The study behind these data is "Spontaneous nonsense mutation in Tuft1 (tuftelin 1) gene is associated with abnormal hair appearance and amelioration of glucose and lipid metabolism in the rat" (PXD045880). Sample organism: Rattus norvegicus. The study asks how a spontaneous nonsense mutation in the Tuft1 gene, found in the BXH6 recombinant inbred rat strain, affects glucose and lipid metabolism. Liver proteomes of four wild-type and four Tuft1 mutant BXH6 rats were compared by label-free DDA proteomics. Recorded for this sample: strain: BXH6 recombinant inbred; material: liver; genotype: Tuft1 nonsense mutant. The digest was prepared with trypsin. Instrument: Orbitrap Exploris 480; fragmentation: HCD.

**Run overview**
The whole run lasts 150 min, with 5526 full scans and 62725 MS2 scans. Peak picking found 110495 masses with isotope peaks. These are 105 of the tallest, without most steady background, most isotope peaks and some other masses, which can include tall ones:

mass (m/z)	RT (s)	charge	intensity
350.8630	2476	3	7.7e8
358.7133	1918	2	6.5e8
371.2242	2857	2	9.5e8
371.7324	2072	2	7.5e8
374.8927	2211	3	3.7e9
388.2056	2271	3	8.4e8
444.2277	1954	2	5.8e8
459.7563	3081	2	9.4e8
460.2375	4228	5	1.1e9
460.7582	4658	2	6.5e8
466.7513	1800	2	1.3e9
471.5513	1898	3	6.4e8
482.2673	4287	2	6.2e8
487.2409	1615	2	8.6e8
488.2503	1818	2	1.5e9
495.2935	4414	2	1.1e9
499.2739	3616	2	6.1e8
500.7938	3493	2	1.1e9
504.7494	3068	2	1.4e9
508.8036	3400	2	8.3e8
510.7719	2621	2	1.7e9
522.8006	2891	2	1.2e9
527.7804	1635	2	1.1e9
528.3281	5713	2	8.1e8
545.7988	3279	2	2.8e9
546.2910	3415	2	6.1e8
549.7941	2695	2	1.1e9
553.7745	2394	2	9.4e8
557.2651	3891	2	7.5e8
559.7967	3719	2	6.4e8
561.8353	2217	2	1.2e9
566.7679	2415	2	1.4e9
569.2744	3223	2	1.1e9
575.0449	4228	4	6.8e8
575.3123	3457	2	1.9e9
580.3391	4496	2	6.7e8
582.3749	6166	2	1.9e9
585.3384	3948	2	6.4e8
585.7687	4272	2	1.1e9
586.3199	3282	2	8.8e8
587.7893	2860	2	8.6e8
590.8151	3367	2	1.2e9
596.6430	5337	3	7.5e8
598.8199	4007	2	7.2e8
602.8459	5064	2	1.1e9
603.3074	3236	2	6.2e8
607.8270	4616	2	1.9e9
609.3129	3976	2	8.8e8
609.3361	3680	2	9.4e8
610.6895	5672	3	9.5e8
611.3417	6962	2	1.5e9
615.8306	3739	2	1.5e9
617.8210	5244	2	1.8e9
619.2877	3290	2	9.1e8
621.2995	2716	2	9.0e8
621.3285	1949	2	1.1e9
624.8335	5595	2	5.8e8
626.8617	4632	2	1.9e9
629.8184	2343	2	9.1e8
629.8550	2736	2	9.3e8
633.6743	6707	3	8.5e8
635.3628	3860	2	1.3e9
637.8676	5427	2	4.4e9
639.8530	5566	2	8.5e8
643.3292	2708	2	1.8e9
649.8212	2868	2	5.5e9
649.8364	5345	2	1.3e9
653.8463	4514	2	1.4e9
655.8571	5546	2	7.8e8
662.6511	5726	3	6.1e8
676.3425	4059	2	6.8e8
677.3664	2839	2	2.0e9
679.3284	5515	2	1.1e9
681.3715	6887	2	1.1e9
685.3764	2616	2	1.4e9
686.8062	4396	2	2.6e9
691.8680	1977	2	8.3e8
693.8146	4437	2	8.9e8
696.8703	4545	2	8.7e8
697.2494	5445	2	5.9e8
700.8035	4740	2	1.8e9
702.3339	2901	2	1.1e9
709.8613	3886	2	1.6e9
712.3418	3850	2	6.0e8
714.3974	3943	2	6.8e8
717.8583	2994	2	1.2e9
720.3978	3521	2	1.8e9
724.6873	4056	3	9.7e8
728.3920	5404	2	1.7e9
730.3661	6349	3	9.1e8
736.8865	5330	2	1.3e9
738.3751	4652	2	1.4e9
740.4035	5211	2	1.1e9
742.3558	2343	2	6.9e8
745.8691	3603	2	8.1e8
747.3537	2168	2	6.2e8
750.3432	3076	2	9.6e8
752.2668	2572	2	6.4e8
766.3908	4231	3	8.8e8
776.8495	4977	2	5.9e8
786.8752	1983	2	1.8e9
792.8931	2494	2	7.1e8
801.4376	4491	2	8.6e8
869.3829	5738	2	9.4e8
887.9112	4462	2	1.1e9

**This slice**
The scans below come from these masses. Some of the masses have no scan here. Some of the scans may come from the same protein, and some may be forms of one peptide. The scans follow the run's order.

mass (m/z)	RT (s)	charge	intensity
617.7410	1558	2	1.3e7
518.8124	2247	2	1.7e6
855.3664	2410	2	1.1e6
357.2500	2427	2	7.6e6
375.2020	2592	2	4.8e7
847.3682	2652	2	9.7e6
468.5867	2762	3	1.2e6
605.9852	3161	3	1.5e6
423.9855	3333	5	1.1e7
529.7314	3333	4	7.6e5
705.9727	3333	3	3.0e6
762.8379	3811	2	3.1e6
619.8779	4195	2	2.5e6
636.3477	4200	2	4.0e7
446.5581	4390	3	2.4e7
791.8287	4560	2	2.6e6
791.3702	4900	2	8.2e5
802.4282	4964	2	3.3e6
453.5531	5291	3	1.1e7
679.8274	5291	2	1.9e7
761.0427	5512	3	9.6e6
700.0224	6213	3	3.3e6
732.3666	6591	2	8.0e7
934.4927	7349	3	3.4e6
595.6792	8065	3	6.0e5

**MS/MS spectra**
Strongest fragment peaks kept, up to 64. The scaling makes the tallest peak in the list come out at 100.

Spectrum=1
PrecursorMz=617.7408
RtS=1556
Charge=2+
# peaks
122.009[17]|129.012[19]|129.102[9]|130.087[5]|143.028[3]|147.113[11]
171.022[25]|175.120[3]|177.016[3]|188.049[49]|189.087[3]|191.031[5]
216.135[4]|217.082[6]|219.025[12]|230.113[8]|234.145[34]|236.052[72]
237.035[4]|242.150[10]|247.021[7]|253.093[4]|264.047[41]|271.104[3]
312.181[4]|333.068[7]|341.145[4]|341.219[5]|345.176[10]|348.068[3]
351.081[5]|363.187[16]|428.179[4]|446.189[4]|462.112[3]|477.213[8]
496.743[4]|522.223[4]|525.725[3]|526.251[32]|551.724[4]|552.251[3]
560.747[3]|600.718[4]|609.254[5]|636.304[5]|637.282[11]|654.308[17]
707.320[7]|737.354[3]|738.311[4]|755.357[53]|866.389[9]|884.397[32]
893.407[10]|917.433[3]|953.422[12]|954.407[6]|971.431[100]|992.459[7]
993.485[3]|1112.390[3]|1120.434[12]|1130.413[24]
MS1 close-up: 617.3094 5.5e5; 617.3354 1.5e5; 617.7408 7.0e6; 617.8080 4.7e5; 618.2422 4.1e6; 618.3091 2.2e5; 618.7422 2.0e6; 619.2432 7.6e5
Ions assigned: [(129.102, "y1-H2O"), (130.087, "y1-NH3"), (147.113, "y1"), (189.087, "int(SE-CO)"), (216.135, "y2-H2O"), (217.082, "int(SE)"), (219.025, "int(C[Methylthio]S-H2O)"), (230.113, "int(TQ)"), (234.145, "y2"), (236.052, "a2"), (237.035, "int(C[Methylthio]S)"), (247.021, "b2-NH3"), (264.047, "b2"), (333.068, "b3-H2O"), (345.176, "y3-H2O"), (351.081, "b3"), (363.187, "y3"), (446.189, "int(SETQ)"), (462.112, "b4-H2O"), (477.213, "y8-H2O²⁺"), (522.223, "int(ETQY)"), (526.251, "y4"), (636.304, "y5-H2O"), (637.282, "y5-NH3"), (654.308, "y5"), (737.354, "y6-H2O"), (755.357, "y6"), (866.389, "y7-H2O"), (884.397, "y7"), (953.422, "y8-H2O"), (954.407, "y8-NH3"), (971.431, "y8"), (1120.434, "y9")]
ID: NC[Methylthio]SETQYESK
How sure: very strong
Alternative assignments: none

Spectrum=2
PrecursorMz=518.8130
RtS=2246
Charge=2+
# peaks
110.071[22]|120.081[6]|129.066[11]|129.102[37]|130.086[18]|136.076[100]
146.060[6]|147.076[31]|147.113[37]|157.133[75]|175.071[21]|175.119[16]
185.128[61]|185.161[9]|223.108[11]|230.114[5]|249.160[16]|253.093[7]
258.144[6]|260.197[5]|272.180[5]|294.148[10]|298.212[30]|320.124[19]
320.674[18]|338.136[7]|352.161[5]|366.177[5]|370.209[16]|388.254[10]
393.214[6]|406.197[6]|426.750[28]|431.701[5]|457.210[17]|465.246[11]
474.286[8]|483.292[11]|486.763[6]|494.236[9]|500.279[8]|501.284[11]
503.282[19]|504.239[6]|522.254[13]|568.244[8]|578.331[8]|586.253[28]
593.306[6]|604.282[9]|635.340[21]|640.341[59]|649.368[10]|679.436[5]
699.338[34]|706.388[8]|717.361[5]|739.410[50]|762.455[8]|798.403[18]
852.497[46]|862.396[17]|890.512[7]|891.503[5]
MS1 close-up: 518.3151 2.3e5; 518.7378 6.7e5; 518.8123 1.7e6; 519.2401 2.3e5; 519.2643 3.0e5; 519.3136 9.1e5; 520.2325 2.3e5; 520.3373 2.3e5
Ions assigned: [(110.071, "imm. H"), (129.102, "y1-H2O"), (130.086, "y1-NH3"), (147.113, "y1"), (157.133, "a2"), (185.128, "b2"), (253.093, "int(HD)"), (258.144, "y2-NH3"), (298.212, "b3"), (320.674, "y5²⁺"), (352.161, "int(VHD)"), (366.177, "int(HDL)"), (370.209, "y6²⁺"), (388.254, "y3"), (426.750, "y7²⁺"), (465.246, "int(LVHD)"), (474.286, "y8-H2O²⁺"), (483.292, "y8²⁺"), (494.236, "int(HDLQ)"), (503.282, "y4"), (640.341, "y5"), (649.368, "b6"), (739.410, "y6"), (762.455, "b7"), (852.497, "y7"), (890.512, "b8")]
ID: ALLVHDLQK
How sure: very strong
Alternative assignments: none

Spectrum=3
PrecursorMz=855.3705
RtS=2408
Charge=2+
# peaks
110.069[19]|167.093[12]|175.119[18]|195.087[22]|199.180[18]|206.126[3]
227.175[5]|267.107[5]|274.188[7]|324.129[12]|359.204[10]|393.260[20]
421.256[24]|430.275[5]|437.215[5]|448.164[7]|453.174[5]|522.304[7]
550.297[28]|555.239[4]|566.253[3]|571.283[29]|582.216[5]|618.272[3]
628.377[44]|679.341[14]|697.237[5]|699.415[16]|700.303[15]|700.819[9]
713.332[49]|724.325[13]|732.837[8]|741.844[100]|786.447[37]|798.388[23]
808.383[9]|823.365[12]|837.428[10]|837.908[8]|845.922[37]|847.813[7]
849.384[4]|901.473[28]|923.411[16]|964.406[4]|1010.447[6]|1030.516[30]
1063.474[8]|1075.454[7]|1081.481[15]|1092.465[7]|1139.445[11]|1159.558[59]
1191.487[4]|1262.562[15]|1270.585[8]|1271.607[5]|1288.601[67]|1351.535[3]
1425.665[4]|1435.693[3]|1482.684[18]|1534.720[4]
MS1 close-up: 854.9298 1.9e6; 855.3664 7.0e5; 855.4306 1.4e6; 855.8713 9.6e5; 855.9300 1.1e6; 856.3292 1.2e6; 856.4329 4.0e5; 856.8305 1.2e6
Ions assigned: [(110.069, "imm. H"), (175.119, "y1"), (359.204, "y3"), (448.164, "b3"), (571.283, "y5"), (618.272, "b5"), (700.303, "y12²⁺"), (823.365, "p-CH4SO²⁺"), (849.384, "y7"), (964.406, "y8"), (1075.454, "b9-CH4SO"), (1092.465, "y9"), (1139.445, "b9"), (1262.562, "y11"), (1351.535, "b11")]
ID: M[Oxidation]YHGIQDYDPDSPR
How sure: strong
Alternative assignments: none
Likely also present: LIGHEEEDSAPTGVVR/2 at m/z 854.93, with b2 227.175, y2 274.188, b4 421.256, y4 430.275, b5 550.297, y6 628.377, b6 679.341, y7 699.415, y8 786.447, b7 808.383, y9 901.473, b8 923.411, b9 1010.447, y10 1030.516, b10 1081.481, y11 1159.558, y12 1288.601, y13 1425.665, y14 1482.684

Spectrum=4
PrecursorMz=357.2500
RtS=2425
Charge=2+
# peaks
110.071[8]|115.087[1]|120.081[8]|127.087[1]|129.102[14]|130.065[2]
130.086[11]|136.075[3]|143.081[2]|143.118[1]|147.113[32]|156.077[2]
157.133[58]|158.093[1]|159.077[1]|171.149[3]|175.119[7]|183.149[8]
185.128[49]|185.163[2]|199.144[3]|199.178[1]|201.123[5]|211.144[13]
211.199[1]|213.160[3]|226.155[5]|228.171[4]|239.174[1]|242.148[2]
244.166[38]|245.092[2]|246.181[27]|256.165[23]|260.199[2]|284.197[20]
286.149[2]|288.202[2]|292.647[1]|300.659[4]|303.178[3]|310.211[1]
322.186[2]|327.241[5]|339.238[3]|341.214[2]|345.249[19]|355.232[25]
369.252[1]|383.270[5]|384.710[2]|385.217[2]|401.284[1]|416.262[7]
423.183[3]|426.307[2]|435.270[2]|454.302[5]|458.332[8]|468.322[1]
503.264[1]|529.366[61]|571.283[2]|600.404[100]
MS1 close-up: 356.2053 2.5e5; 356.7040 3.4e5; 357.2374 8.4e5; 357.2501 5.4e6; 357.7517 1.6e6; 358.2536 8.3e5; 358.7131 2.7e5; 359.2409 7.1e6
Ions assigned: [(115.087, "int(AA-CO)"), (129.102, "y1-H2O"), (130.086, "y1-NH3"), (143.081, "int(AA)"), (147.113, "y1"), (157.133, "a2"), (171.149, "int(VV-CO)"), (185.128, "b2"), (185.163, "int(IV-CO)"), (199.144, "int(VV)"), (213.160, "int(IV)"), (228.171, "a3"), (246.181, "y2"), (256.165, "b3"), (284.197, "int(AIV)"), (327.241, "y3-H2O"), (345.249, "y3"), (355.232, "int(AAIV)"), (369.252, "b4"), (458.332, "y4"), (468.322, "b5"), (529.366, "y5"), (600.404, "y6")]
ID: IAAIVVK
How sure: very strong
Alternative assignments: none

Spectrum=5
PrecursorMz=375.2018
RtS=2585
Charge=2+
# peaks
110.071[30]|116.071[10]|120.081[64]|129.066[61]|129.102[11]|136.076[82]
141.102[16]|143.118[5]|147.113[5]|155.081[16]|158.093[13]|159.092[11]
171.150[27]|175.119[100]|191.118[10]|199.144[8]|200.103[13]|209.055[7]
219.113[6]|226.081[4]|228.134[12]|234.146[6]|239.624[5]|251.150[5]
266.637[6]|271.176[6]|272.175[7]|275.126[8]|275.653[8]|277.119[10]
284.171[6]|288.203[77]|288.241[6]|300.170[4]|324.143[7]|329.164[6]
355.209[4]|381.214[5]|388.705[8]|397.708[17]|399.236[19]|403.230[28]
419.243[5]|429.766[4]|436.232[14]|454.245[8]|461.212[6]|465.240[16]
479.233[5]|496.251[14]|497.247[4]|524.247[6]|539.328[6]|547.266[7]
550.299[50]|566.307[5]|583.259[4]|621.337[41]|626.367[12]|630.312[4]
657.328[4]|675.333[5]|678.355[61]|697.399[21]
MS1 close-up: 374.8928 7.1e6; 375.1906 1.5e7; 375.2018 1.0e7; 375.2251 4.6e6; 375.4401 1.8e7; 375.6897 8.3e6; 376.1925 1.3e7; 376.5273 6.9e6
Ions assigned: [(120.081, "imm. F"), (129.066, "b2"), (158.093, "y1-NH3"), (175.119, "y1"), (191.118, "int(AF-CO)"), (200.103, "b3"), (219.113, "int(AF)"), (271.176, "y2-NH3"), (275.653, "y4²⁺"), (288.203, "y2"), (329.164, "b4-H2O"), (403.230, "y3"), (550.299, "y4"), (621.337, "y5"), (678.355, "y6")]
ID: AGAFDLR
How sure: very strong
Alternative assignments: none

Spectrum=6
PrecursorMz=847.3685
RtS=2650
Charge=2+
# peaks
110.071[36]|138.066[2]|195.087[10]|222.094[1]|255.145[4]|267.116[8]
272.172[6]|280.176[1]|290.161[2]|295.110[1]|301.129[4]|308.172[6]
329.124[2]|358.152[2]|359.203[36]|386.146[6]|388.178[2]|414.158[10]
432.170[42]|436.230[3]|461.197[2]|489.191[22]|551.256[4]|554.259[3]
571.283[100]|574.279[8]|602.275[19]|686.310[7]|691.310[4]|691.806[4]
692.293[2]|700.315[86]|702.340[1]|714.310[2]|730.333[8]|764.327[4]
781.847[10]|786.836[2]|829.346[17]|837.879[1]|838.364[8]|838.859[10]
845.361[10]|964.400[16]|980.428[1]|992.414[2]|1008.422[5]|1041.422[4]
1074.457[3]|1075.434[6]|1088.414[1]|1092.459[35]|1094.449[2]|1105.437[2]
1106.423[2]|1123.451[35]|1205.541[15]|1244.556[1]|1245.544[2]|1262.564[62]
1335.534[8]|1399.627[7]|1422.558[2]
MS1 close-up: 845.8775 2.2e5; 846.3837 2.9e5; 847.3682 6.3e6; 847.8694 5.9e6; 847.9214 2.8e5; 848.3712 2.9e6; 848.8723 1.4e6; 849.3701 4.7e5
Compared with scan 3, the neutral mass is about 16.00 Da lighter. Recurring here: scan 3's y3, y5, y8, y9, y11 and y12²⁺. Shifted by that mass: scan 3's b3 to 432.170, b5 to 602.275, b9 to 1123.451, b11 to 1335.534.
Ions assigned: [(110.071, "imm. H"), (195.087, "int(HG)"), (255.145, "y2-NH3"), (267.116, "a2"), (272.172, "y2"), (295.110, "b2"), (301.129, "int(YH)"), (308.172, "int(HGI)"), (358.152, "int(YHG)"), (359.203, "y3"), (414.158, "b3-H2O"), (432.170, "b3"), (436.230, "int(HGIQ)"), (461.197, "a4"), (489.191, "b4"), (554.259, "y5-NH3"), (571.283, "y5"), (574.279, "a5"), (602.275, "b5"), (686.310, "y6"), (691.310, "y12-H2O²⁺"), (691.806, "y12-NH3²⁺"), (700.315, "y12²⁺"), (702.340, "a6"), (730.333, "b6"), (781.847, "y13²⁺"), (838.364, "p-H2O²⁺"), (838.859, "p-NH3²⁺"), (845.361, "b7"), (964.400, "y8"), (980.428, "a8"), (1008.422, "b8"), (1074.457, "y9-H2O"), (1075.434, "y9-NH3"), (1092.459, "y9"), (1105.437, "b9-H2O"), (1106.423, "b9-NH3"), (1123.451, "b9"), (1205.541, "y10"), (1244.556, "y11-H2O"), (1245.544, "y11-NH3"), (1262.564, "y11"), (1335.534, "b11"), (1399.627, "y12"), (1422.558, "b12")]
ID: MYHGIQDYDPDSPR
How sure: very strong
Alternative assignments: none

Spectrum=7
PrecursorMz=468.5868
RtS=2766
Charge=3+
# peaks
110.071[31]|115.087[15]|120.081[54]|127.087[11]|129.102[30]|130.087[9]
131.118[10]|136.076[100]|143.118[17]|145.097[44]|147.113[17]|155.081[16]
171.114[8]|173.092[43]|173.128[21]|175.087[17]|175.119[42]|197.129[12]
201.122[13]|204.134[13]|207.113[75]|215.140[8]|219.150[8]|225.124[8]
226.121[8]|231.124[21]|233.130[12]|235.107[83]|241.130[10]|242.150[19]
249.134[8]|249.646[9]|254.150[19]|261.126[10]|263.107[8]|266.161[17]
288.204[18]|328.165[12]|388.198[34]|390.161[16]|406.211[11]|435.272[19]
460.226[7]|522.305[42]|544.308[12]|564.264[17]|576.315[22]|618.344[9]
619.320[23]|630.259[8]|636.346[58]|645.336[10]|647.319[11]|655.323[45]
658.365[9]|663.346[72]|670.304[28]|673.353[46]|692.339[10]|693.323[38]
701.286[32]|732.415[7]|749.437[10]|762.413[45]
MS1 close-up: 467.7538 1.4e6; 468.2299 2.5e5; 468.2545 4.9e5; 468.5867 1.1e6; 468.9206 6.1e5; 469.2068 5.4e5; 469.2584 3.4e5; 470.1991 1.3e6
Ions assigned: [(110.071, "imm. H"), (120.081, "imm. F"), (136.076, "imm. Y"), (175.119, "y1"), (249.134, "b2-NH3"), (266.161, "b2"), (288.204, "y2"), (328.165, "b5²⁺"), (435.272, "y3"), (522.305, "y4"), (618.344, "y5-H2O"), (619.320, "y5-NH3"), (636.346, "y5"), (655.323, "b5"), (732.415, "y6-NH3"), (749.437, "y6")]
ID: KHPYEINSFLR
How sure: very strong
Alternative assignments: none

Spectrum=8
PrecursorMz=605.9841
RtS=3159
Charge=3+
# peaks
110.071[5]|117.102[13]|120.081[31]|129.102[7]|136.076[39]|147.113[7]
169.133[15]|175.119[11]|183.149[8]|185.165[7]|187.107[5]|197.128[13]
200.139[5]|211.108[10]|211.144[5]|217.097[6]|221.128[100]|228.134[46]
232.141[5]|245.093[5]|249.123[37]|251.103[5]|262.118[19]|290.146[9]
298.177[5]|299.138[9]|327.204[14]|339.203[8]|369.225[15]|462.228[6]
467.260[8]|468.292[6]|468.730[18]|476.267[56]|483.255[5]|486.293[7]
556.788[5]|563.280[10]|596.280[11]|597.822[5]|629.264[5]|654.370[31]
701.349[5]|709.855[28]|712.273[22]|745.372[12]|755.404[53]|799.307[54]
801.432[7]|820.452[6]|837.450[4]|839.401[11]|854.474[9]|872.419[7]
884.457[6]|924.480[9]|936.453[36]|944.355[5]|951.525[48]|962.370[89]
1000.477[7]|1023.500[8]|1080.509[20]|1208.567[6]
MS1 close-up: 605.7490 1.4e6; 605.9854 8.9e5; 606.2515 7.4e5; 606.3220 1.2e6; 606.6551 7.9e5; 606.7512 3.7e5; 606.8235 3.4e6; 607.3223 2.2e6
Ions assigned: [(110.071, "imm. H"), (175.119, "y1"), (200.139, "a2"), (211.108, "b2-NH3"), (228.134, "b2"), (290.146, "y2"), (298.177, "int(PLS)"), (327.204, "b3"), (339.203, "int(PLQ)"), (468.730, "y8²⁺"), (483.255, "int(PLQGS)"), (629.264, "y5"), (709.855, "y13²⁺"), (745.372, "y14²⁺"), (839.401, "y7"), (936.453, "y8"), (1080.509, "y10"), (1208.567, "y11")]
ID: VQVAPLQGSPPLSHDDR
How sure: very strong
Alternative assignments: none
Likely also present: TFYSC[Methylthio]TTEGR/2 at m/z 605.75, with y2 232.141, b2 249.123, y4 462.228, y5 563.280, y6 712.273, y7 799.307, y8 962.370

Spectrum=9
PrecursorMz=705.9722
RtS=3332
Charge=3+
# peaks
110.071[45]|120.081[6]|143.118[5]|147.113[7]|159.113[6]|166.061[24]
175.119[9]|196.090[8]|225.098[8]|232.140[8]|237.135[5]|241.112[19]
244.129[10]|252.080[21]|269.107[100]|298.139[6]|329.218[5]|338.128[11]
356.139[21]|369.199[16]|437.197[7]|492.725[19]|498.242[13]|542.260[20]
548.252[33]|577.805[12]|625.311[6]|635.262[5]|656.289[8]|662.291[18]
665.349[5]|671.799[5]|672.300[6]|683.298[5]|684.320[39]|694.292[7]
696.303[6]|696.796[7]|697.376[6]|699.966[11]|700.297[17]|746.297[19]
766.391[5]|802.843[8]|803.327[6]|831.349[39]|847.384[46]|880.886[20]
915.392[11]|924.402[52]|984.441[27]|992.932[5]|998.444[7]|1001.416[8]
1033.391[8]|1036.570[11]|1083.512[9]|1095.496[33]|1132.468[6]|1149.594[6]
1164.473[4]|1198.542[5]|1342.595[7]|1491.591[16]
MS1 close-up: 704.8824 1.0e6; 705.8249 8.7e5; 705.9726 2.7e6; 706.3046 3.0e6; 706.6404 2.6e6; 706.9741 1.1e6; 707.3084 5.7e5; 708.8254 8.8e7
Ions assigned: [(110.071, "imm. H"), (175.119, "y1"), (225.098, "int(HS)"), (232.140, "y2"), (237.135, "int(VH)"), (241.112, "a2"), (244.129, "int(SVG)"), (269.107, "b2"), (338.128, "b3-H2O"), (356.139, "b3"), (369.199, "y3"), (437.197, "b4-H2O"), (492.725, "y7²⁺"), (498.242, "y4"), (542.260, "y8²⁺"), (625.311, "b6"), (635.262, "b12²⁺"), (662.291, "y17³⁺"), (671.799, "y11²⁺"), (672.300, "y11²⁺+i"), (684.320, "y5"), (699.966, "p-H2O³⁺"), (700.297, "p-NH3³⁺"), (746.297, "y12²⁺"), (802.843, "y13²⁺"), (831.349, "y14²⁺"), (847.384, "y6"), (880.886, "y15²⁺"), (915.392, "y16-H2O²⁺"), (924.402, "y16²⁺"), (984.441, "y7"), (992.932, "y17²⁺"), (1033.391, "b10"), (1083.512, "y8"), (1132.468, "b11"), (1198.542, "y9"), (1342.595, "y11"), (1491.591, "y12")]
ID: MHSVGIC[Methylthio]GSDVHYWEHGR
How sure: very strong
Alternative assignments: none

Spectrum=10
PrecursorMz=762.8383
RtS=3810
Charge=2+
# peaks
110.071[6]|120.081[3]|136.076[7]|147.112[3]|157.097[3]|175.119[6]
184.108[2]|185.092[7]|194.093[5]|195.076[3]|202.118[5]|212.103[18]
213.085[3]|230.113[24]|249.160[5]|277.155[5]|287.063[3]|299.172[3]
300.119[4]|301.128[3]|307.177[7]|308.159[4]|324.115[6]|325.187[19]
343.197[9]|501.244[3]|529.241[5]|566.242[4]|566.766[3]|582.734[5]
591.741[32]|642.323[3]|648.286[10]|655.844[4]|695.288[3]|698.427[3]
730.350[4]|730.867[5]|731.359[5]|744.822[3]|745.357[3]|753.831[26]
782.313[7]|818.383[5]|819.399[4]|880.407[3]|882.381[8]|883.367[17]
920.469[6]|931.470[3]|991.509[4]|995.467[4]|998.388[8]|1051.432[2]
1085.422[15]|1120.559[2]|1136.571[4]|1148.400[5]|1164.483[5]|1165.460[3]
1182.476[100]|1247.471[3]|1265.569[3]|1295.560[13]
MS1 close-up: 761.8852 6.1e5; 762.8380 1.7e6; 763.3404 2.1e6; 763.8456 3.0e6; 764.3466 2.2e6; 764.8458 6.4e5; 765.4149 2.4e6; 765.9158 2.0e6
Ions assigned: [(157.097, "int(PS-CO)"), (175.119, "y1"), (185.092, "int(PS)"), (202.118, "a2"), (212.103, "b2-H2O"), (213.085, "b2-NH3"), (230.113, "b2"), (300.119, "int(PSD)"), (324.115, "y2"), (325.187, "b3-H2O"), (343.197, "b3"), (566.242, "y4"), (582.734, "y10-H2O²⁺"), (591.741, "y10²⁺"), (648.286, "y11²⁺"), (695.288, "y5"), (753.831, "p-H2O²⁺"), (782.313, "y6"), (883.367, "y7"), (998.388, "y8"), (1085.422, "y9"), (1182.476, "y10"), (1295.560, "y11")]
ID: QTLPSDTSELEC[Methylthio]R
How sure: very strong
Alternative assignments: none

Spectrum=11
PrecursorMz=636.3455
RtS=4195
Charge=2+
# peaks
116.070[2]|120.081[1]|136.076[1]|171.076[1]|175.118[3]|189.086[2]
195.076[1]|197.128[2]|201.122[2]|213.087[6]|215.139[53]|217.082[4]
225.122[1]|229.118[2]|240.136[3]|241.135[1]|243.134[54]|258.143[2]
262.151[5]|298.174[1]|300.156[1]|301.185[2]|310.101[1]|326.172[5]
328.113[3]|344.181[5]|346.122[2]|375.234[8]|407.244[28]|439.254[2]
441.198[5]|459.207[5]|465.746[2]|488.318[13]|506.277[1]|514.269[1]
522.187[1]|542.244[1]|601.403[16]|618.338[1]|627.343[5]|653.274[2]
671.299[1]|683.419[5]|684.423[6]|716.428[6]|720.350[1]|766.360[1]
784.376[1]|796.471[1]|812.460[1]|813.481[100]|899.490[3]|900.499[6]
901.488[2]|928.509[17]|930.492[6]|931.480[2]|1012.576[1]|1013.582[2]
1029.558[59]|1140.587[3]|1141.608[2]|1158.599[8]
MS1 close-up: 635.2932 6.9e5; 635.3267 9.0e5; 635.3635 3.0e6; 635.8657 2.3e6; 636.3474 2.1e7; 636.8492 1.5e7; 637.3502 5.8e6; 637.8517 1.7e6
Ions assigned: [(175.118, "y1"), (189.086, "int(TD-CO)"), (201.122, "int(IS)"), (213.087, "int(DP)"), (215.139, "a2"), (217.082, "int(TD)"), (225.122, "b2-H2O"), (229.118, "int(DI)"), (243.134, "b2"), (262.151, "y2"), (326.172, "b3-H2O"), (328.113, "int(DPD)"), (344.181, "b3"), (346.122, "int(ETD)"), (375.234, "y3"), (407.244, "y7²⁺"), (439.254, "int(PDII)"), (441.198, "b4-H2O"), (459.207, "b4"), (488.318, "y4"), (506.277, "y9-H2O²⁺"), (601.403, "y5"), (627.343, "p-H2O²⁺"), (653.274, "b6-H2O"), (716.428, "y6"), (766.360, "b7-H2O"), (784.376, "b7"), (813.481, "y7"), (928.509, "y8"), (1029.558, "y9"), (1140.587, "y10-H2O"), (1158.599, "y10")]
ID: LETDPDIIISR
How sure: very strong
Alternative assignments: none

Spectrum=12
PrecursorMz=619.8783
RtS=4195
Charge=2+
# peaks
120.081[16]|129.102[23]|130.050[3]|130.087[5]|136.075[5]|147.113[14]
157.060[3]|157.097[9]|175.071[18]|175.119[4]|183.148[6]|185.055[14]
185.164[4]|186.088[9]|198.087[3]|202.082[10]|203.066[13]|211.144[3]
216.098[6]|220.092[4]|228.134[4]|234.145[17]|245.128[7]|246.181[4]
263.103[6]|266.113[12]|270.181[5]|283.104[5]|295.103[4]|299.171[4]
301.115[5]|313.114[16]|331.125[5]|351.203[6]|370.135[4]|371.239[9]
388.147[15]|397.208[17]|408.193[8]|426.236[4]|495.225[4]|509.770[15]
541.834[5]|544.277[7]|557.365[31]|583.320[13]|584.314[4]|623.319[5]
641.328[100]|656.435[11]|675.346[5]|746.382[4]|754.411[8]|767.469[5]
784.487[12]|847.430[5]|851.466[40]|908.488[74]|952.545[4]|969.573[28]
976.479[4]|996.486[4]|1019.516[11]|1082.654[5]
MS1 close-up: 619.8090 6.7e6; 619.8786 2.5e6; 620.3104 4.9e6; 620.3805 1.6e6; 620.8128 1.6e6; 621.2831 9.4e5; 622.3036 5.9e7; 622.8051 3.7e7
Ions assigned: [(129.102, "a2"), (130.087, "y1-NH3"), (147.113, "y1"), (157.097, "b2"), (246.181, "y2"), (270.181, "b3"), (299.171, "int(LGQ)"), (426.236, "int(QVPT)"), (541.834, "y10²⁺"), (557.365, "y5"), (583.320, "b6"), (656.435, "y6"), (767.469, "y7-NH3"), (784.487, "y7"), (952.545, "y9-NH3"), (969.573, "y9"), (1082.654, "y10")]
ID: GVLGQQVPTLVK
How sure: very strong
Alternative assignments: none
Likely also present: DSQGPLPFYSK/2 at m/z 619.81, with b2 203.066, y2 234.145, b3 331.125, b4 388.147, y3 397.208, y4 544.277, y5 641.328, y6 754.411, y7 851.466, y8 908.488

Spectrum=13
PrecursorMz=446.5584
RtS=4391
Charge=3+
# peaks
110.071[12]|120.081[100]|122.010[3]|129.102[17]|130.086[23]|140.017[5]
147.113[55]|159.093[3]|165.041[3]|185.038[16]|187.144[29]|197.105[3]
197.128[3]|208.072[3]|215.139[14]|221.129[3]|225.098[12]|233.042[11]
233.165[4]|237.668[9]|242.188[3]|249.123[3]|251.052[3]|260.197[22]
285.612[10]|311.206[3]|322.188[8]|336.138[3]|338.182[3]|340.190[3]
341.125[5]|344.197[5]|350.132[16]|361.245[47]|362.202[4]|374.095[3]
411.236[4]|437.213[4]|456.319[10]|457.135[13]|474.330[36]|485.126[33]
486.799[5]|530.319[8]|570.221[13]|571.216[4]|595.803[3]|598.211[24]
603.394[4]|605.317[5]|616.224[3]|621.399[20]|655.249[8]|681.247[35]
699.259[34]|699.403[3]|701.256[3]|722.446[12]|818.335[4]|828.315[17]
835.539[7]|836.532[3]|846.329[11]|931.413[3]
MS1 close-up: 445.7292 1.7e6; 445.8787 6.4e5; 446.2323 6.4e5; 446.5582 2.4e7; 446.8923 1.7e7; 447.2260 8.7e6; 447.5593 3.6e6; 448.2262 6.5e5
Ions assigned: [(110.071, "imm. H"), (120.081, "imm. F"), (129.102, "y1-H2O"), (130.086, "y1-NH3"), (147.113, "y1"), (187.144, "int(IT-CO)"), (197.105, "int(SH-CO)"), (197.128, "int(IT-H2O)"), (215.139, "int(IT)"), (221.129, "int(TF-CO)"), (225.098, "int(SH)"), (237.668, "y4²⁺"), (242.188, "y2-H2O"), (249.123, "int(TF)"), (251.052, "a2"), (260.197, "y2"), (311.206, "y5²⁺"), (338.182, "int(SHI)"), (350.132, "b6-H2O²⁺"), (361.245, "y3"), (374.095, "int(C[Methylthio]SH)"), (456.319, "y4-H2O"), (474.330, "y4"), (485.126, "b4-H2O"), (486.799, "y8²⁺"), (530.319, "y9²⁺"), (595.803, "y10-H2O²⁺"), (598.211, "b5-H2O"), (603.394, "y5-H2O"), (616.224, "b5"), (621.399, "y5"), (699.259, "b6-H2O"), (722.446, "y6"), (835.539, "y7"), (846.329, "b7-H2O")]
ID: EC[Methylthio]SHITFLTIK
How sure: very strong
Alternative assignments: none

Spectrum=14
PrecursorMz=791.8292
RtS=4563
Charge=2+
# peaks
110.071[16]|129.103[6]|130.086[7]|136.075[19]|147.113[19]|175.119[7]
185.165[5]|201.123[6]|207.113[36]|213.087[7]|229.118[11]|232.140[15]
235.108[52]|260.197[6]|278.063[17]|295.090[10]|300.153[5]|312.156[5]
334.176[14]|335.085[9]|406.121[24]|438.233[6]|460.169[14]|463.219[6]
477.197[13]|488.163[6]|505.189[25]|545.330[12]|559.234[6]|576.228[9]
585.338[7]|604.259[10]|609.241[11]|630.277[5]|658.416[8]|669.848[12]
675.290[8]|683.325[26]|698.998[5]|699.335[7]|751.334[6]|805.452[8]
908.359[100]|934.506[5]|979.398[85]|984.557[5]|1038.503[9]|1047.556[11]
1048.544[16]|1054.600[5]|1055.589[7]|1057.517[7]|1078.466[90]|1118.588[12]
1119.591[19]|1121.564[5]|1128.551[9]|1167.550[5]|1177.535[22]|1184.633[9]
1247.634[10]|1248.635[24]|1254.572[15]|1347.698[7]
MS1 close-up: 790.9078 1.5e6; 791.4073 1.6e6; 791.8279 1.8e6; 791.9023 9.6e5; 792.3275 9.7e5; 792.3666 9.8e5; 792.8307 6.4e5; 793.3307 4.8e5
Ions assigned: [(175.119, "y1"), (232.140, "y2"), (278.063, "b3"), (335.085, "int(GC[Methylthio]Q)"), (406.121, "b4"), (477.197, "a5"), (488.163, "b5-NH3"), (505.189, "b5"), (604.259, "b6"), (675.290, "b7"), (908.359, "y8"), (979.398, "y9"), (1078.466, "y10"), (1177.535, "y11")]
ID: AGC[Methylthio]QVVAPSDMMDGR
How sure: very strong
Alternative assignments: none
Likely also present: AYVEANQM[Oxidation]LGDLIK/2 at m/z 790.91, with y1 147.113, b2 235.108, y2 260.197, b3 334.176, b4 463.219, y5 545.330, y6 658.416, y7 805.452, y9 1047.556, y10 1118.588, y11 1247.634

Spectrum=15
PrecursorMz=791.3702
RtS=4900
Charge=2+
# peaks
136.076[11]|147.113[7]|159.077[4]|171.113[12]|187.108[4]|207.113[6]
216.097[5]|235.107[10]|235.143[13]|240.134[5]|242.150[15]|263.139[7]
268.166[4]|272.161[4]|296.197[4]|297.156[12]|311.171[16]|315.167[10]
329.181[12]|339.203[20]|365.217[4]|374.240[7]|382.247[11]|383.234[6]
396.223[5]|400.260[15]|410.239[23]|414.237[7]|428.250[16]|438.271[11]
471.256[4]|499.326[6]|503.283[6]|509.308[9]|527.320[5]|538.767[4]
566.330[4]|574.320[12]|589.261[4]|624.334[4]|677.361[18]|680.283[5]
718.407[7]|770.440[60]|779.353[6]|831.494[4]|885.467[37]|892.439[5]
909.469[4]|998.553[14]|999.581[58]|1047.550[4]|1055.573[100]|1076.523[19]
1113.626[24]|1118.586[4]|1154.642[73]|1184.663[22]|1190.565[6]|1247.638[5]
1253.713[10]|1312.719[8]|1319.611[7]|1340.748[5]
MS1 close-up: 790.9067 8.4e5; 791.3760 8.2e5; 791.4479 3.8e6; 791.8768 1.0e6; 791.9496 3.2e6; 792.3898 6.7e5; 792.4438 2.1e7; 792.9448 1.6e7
Ions assigned: [(136.076, "imm. Y"), (235.143, "a2"), (263.139, "b2"), (538.767, "y9²⁺"), (680.283, "y5"), (779.353, "y6"), (892.439, "y7"), (1076.523, "y9"), (1190.565, "y10"), (1319.611, "y11")]
ID: YVENPSLVLNC[Methylthio]ER
How sure: strong
Alternative assignments: none
Likely also present: LGASVVGIDPVAENIK/2 at m/z 791.45, with y1 147.113, b2 171.113, b3 242.150, b4 329.181, y3 374.240, b5 428.250, y4 503.283, b6 527.320, y5 574.320, y7 770.440, y8 885.467, y9 998.553, y10 1055.573, y11 1154.642, y12 1253.713, y13 1340.748

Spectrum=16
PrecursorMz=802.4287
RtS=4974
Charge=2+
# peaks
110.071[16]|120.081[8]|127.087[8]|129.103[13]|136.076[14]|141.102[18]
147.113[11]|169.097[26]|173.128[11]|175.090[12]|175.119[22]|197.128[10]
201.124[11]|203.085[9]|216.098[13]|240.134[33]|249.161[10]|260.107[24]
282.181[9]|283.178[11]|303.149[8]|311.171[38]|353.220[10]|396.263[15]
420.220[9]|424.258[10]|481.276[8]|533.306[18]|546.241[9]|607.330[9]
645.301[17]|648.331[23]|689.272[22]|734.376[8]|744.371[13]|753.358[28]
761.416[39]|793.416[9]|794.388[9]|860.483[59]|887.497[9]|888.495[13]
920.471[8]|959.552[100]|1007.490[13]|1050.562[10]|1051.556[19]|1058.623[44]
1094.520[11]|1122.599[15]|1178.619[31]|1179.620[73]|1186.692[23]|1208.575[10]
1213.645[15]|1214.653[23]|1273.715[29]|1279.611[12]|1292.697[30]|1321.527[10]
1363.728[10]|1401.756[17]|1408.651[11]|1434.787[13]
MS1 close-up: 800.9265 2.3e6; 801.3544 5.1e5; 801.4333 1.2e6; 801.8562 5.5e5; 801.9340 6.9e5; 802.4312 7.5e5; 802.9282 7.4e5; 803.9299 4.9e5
Ions assigned: [(175.090, "a2"), (175.119, "y1"), (203.085, "b2"), (216.098, "int(GAS)"), (260.107, "b3"), (420.220, "y4"), (533.306, "y5"), (546.241, "b6"), (645.301, "b7"), (648.331, "y6"), (744.371, "b8"), (761.416, "y7"), (793.416, "p-H2O²⁺"), (860.483, "y8"), (959.552, "y9"), (1058.623, "y10"), (1186.692, "y11"), (1273.715, "y12")]
ID: AMGASQVVVIDLSASR
How sure: very strong
Alternative assignments: none
Likely also present: VPEANSSWMDTVIR/2 at m/z 802.89, with b2 197.128, y7 920.471, y10 1208.575, y11 1279.611, y12 1408.651

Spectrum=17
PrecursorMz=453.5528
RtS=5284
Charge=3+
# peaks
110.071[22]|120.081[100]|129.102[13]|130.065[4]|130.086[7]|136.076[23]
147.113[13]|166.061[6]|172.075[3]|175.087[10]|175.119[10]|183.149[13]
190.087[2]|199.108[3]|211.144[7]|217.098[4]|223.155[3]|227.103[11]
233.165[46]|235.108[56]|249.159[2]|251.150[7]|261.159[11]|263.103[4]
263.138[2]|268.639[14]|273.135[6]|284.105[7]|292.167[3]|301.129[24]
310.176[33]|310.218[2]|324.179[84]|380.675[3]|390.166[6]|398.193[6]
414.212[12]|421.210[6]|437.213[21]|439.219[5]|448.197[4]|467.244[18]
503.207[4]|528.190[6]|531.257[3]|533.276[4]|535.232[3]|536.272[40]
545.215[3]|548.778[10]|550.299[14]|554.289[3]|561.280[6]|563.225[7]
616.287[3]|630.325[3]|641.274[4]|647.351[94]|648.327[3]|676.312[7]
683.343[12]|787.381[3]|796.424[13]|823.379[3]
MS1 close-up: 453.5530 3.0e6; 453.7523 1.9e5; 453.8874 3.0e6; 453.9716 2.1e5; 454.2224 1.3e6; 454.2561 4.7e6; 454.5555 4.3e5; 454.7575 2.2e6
Ions assigned: [(110.071, "imm. H"), (120.081, "imm. F"), (129.102, "y1-H2O"), (130.086, "y1-NH3"), (136.076, "imm. Y"), (147.113, "y1"), (199.108, "int(PE-CO)"), (223.155, "int(HL-CO)"), (227.103, "int(PE)"), (233.165, "int(LF-CO)"), (235.108, "a2"), (251.150, "int(HL)"), (261.159, "int(LF)"), (263.103, "b2"), (268.639, "y4²⁺"), (273.135, "int(YH-CO)"), (292.167, "y2-H2O"), (301.129, "int(YH)"), (310.176, "y2"), (390.166, "int(PEY)"), (414.212, "int(YHL)"), (421.210, "y3-H2O"), (439.219, "y3"), (448.197, "int(FYH)"), (467.244, "y7²⁺"), (535.232, "a4"), (536.272, "y4"), (545.215, "b4-H2O"), (548.778, "y8²⁺"), (561.280, "int(FYHL)"), (563.225, "b4"), (676.312, "b5"), (683.343, "y5"), (796.424, "y6"), (823.379, "b6")]
ID: DFYHLFPEYK
How sure: very strong
Alternative assignments: none

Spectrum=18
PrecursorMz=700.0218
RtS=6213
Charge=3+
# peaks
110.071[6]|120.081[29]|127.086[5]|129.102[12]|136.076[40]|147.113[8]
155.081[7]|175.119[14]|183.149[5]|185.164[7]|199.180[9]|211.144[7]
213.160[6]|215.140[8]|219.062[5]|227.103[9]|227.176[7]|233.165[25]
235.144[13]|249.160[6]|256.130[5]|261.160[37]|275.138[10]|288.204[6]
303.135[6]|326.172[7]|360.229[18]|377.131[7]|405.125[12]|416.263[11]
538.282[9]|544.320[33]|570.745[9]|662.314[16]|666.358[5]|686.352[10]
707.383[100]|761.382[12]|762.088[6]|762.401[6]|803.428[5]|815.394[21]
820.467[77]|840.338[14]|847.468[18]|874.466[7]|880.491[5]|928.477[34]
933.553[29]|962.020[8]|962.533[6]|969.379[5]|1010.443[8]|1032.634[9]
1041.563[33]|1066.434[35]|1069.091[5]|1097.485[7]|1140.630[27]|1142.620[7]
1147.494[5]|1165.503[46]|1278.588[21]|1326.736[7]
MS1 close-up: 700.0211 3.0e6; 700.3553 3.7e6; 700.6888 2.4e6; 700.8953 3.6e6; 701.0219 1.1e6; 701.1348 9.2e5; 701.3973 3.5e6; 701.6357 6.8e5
Ions assigned: [(127.086, "int(GP-CO)"), (136.076, "imm. Y"), (155.081, "int(GP)"), (175.119, "y1"), (185.164, "int(VI-CO)"), (199.180, "int(II-CO)"), (213.160, "int(VI)"), (227.103, "int(PE)"), (227.176, "int(II)"), (256.130, "b3"), (288.204, "y2"), (326.172, "int(PEV)"), (377.131, "a4"), (405.125, "b4"), (416.263, "y3"), (544.320, "y4"), (707.383, "y5"), (820.467, "y6"), (840.338, "b9"), (847.468, "y15²⁺"), (933.553, "y7"), (1066.434, "b11"), (1147.494, "b12-H2O"), (1165.503, "b12"), (1278.588, "b13")]
ID: TGPC[Methylthio]PPGPSPEVIIYQQLR
How sure: very strong
Alternative assignments: none
Likely also present: LFVLLEYNYVK/2 at m/z 700.90, with y1 147.113, b2 261.160, b3 360.229, y5 686.352, y6 815.394, y7 928.477, y8 1041.563, y9 1140.630

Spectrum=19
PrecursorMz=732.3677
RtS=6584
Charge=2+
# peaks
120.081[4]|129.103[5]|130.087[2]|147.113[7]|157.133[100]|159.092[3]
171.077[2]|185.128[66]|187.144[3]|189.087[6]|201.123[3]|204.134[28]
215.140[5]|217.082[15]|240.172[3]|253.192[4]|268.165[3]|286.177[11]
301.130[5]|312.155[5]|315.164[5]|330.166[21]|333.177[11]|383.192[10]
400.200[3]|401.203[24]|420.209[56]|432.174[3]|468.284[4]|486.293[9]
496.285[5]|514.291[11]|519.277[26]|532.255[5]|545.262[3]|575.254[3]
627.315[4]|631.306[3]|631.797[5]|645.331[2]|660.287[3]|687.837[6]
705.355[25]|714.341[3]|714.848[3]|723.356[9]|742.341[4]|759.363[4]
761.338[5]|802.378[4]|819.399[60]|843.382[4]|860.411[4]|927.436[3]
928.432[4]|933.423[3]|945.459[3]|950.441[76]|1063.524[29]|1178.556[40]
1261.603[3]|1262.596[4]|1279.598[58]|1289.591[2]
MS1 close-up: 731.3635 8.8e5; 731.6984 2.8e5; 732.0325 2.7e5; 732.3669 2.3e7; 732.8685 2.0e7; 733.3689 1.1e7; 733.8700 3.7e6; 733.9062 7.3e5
Ions assigned: [(129.103, "y1-H2O"), (130.087, "y1-NH3"), (147.113, "y1"), (157.133, "a2"), (159.092, "imm. W"), (185.128, "b2"), (187.144, "int(LT-CO)"), (189.087, "int(TD-CO)"), (204.134, "y2"), (215.140, "int(LT)"), (217.082, "int(TD)"), (268.165, "b3-H2O"), (286.177, "b3"), (301.130, "int(NW)"), (312.155, "int(LTD-H2O)"), (315.164, "y3-H2O"), (330.166, "int(LTD)"), (333.177, "y3"), (383.192, "b4-H2O"), (400.200, "int(NWV)"), (401.203, "b4"), (420.209, "y4"), (486.293, "a5"), (514.291, "b5"), (519.277, "y5"), (627.315, "b6-H2O"), (645.331, "b6"), (687.837, "y12-H2O²⁺"), (705.355, "y6"), (723.356, "p-H2O²⁺"), (742.341, "b7-NH3"), (759.363, "b7"), (802.378, "y7-NH3"), (819.399, "y7"), (927.436, "b8-H2O"), (928.432, "b8-NH3"), (950.441, "y8"), (1063.524, "y9"), (1178.556, "y10"), (1279.598, "y11")]
ID: ALTDLMNWVSEGK
How sure: very strong
Alternative assignments: none

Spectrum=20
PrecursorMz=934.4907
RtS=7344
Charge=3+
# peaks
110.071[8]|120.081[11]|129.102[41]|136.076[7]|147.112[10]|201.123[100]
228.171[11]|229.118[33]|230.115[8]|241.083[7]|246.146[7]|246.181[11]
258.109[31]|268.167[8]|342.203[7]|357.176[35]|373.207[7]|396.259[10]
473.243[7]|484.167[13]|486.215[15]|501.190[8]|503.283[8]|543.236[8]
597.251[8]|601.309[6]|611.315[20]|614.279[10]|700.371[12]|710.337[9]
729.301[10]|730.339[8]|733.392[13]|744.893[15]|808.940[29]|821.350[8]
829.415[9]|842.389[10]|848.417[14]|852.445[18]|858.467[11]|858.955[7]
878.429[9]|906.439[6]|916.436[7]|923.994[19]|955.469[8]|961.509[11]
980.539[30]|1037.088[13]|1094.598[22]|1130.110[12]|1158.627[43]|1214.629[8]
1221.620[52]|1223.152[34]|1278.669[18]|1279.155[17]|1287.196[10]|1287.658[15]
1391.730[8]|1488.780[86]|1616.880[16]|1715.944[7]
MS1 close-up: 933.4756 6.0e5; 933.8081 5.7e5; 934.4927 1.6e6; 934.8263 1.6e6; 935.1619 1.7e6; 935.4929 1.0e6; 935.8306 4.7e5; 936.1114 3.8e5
Ions assigned: [(129.102, "y1-H2O"), (136.076, "imm. Y"), (147.112, "y1"), (201.123, "a2"), (228.171, "y2-H2O"), (229.118, "b2"), (230.115, "int(QE-CO)"), (246.181, "y2"), (258.109, "int(QE)"), (268.167, "int(PGL)"), (342.203, "int(DIL)"), (357.176, "b3"), (396.259, "int(KPGL)"), (473.243, "int(DILM)"), (486.215, "b4"), (503.283, "y4"), (543.236, "b5"), (597.251, "b6-NH3"), (611.315, "y10²⁺"), (614.279, "b6"), (729.301, "b7"), (733.392, "y6"), (744.893, "y13²⁺"), (808.940, "y14²⁺"), (842.389, "b8"), (848.417, "y7"), (858.467, "y15²⁺"), (923.994, "y16²⁺"), (955.469, "b9"), (961.509, "y8"), (980.539, "y17²⁺"), (1037.088, "y18²⁺"), (1094.598, "y19²⁺"), (1130.110, "y20²⁺"), (1158.627, "y21²⁺"), (1214.629, "y22-NH3²⁺"), (1221.620, "y10"), (1223.152, "y22²⁺"), (1278.669, "y23-NH3²⁺"), (1391.730, "y12"), (1488.780, "y13"), (1616.880, "y14"), (1715.944, "y15")]
ID: DIQEGADILMVKPGLPYLDMVQEVK
How sure: very strong
Alternative assignments: none

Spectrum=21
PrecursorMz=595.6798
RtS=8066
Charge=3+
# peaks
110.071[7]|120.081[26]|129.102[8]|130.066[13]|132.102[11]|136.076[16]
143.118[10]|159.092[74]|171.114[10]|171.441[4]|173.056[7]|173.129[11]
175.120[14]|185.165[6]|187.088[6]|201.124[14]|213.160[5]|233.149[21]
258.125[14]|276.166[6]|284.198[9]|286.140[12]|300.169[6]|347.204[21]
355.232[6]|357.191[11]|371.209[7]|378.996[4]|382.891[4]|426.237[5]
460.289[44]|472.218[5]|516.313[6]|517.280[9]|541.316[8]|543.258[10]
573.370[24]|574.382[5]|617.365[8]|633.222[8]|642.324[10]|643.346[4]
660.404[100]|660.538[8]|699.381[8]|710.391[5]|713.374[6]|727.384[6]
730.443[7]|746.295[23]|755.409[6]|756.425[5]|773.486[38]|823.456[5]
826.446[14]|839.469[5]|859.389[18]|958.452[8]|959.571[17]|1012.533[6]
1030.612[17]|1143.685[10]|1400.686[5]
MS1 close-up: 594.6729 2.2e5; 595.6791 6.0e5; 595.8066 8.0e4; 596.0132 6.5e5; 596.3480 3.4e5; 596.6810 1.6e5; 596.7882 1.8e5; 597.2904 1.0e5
Ions assigned: [(143.118, "int(GL-CO)"), (159.092, "imm. W"), (171.114, "int(GL)"), (173.056, "b2"), (173.129, "int(LS-CO)"), (175.120, "y1"), (185.165, "int(VL-CO)"), (201.124, "int(LS)"), (213.160, "int(VL)"), (258.125, "int(WA)"), (276.166, "y2"), (284.198, "int(AVL)"), (286.140, "b3"), (300.169, "int(LW)"), (347.204, "y3"), (355.232, "int(AVLA)"), (357.191, "int(GLW)"), (371.209, "int(LWA)"), (460.289, "y4"), (472.218, "b4"), (543.258, "b5"), (573.370, "y5"), (642.324, "b6"), (660.404, "y6"), (755.409, "b7"), (773.486, "y7"), (826.446, "b8"), (959.571, "y8"), (1012.533, "b9"), (1030.612, "y9"), (1143.685, "y10")]
ID: DGLWAVLAWLSILATR
How sure: strong
Alternative assignments: none

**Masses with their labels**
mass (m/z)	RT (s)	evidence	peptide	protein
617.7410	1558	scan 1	NC[Methylthio]SETQYESK	Ywhag
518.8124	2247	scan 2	ALLVHDLQK	Gbf1
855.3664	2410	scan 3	M[Oxidation]YHGIQDYDPDSPR	Phyh
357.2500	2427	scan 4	IAAIVVK	Tjp2
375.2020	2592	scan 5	AGAFDLR	Alad
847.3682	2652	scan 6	MYHGIQDYDPDSPR	Phyh
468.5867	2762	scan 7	KHPYEINSFLR	Lrat
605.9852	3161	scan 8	VQVAPLQGSPPLSHDDR	Tjp2
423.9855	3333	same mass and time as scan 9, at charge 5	MHSVGIC[Methylthio]GSDVHYWEHGR	Sord
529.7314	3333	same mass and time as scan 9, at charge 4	MHSVGIC[Methylthio]GSDVHYWEHGR	Sord
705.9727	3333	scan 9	MHSVGIC[Methylthio]GSDVHYWEHGR	Sord
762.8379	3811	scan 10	QTLPSDTSELEC[Methylthio]R	Wasf2
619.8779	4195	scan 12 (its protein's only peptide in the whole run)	GVLGQQVPTLVK	Hfe (rests on one peptide)
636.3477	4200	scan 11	LETDPDIIISR	Ppcs
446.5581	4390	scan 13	EC[Methylthio]SHITFLTIK	Ctsa
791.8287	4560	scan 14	AGC[Methylthio]QVVAPSDMMDGR	Alad
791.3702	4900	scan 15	YVENPSLVLNC[Methylthio]ER	Nup155
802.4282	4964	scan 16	AMGASQVVVIDLSASR	Sord
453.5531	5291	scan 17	DFYHLFPEYK	Ctsa
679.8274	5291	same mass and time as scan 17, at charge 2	DFYHLFPEYK	Ctsa
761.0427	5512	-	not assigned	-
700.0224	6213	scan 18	TGPC[Methylthio]PPGPSPEVIIYQQLR	Ptgr1
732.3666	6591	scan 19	ALTDLMNWVSEGK	Ptgr1
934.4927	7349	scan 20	DIQEGADILMVKPGLPYLDMVQEVK	Alad
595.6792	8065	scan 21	DGLWAVLAWLSILATR	Pgm1

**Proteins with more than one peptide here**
- Scans 4 and 8: 2 peptides of Tight junction protein 2 (Tjp2, A0ABK0LFN1). These scans cover residues 156-162 and 167-183 of its 1234 residues.
- Scans 5, 14 and 20: 3 peptides of Delta-aminolevulinic acid dehydratase (Alad, P06214). These scans cover residues 160-174, 241-265 and 291-297 of its 330 residues.
- Scans 9 and 16: 2 peptides of Sorbitol dehydrogenase (Sord, P27867). These scans cover residues 39-56 and 194-209 of its 357 residues.
- Scans 13 and 17: 2 peptides of Carboxypeptidase (Ctsa, A6JXC2). These scans cover residues 172-181 and 456-466 of its 493 residues.
- Scans 18 and 19: 2 peptides of Prostaglandin reductase 1 (Ptgr1, P97584). These scans cover residues 248-266 and 283-295 of its 329 residues.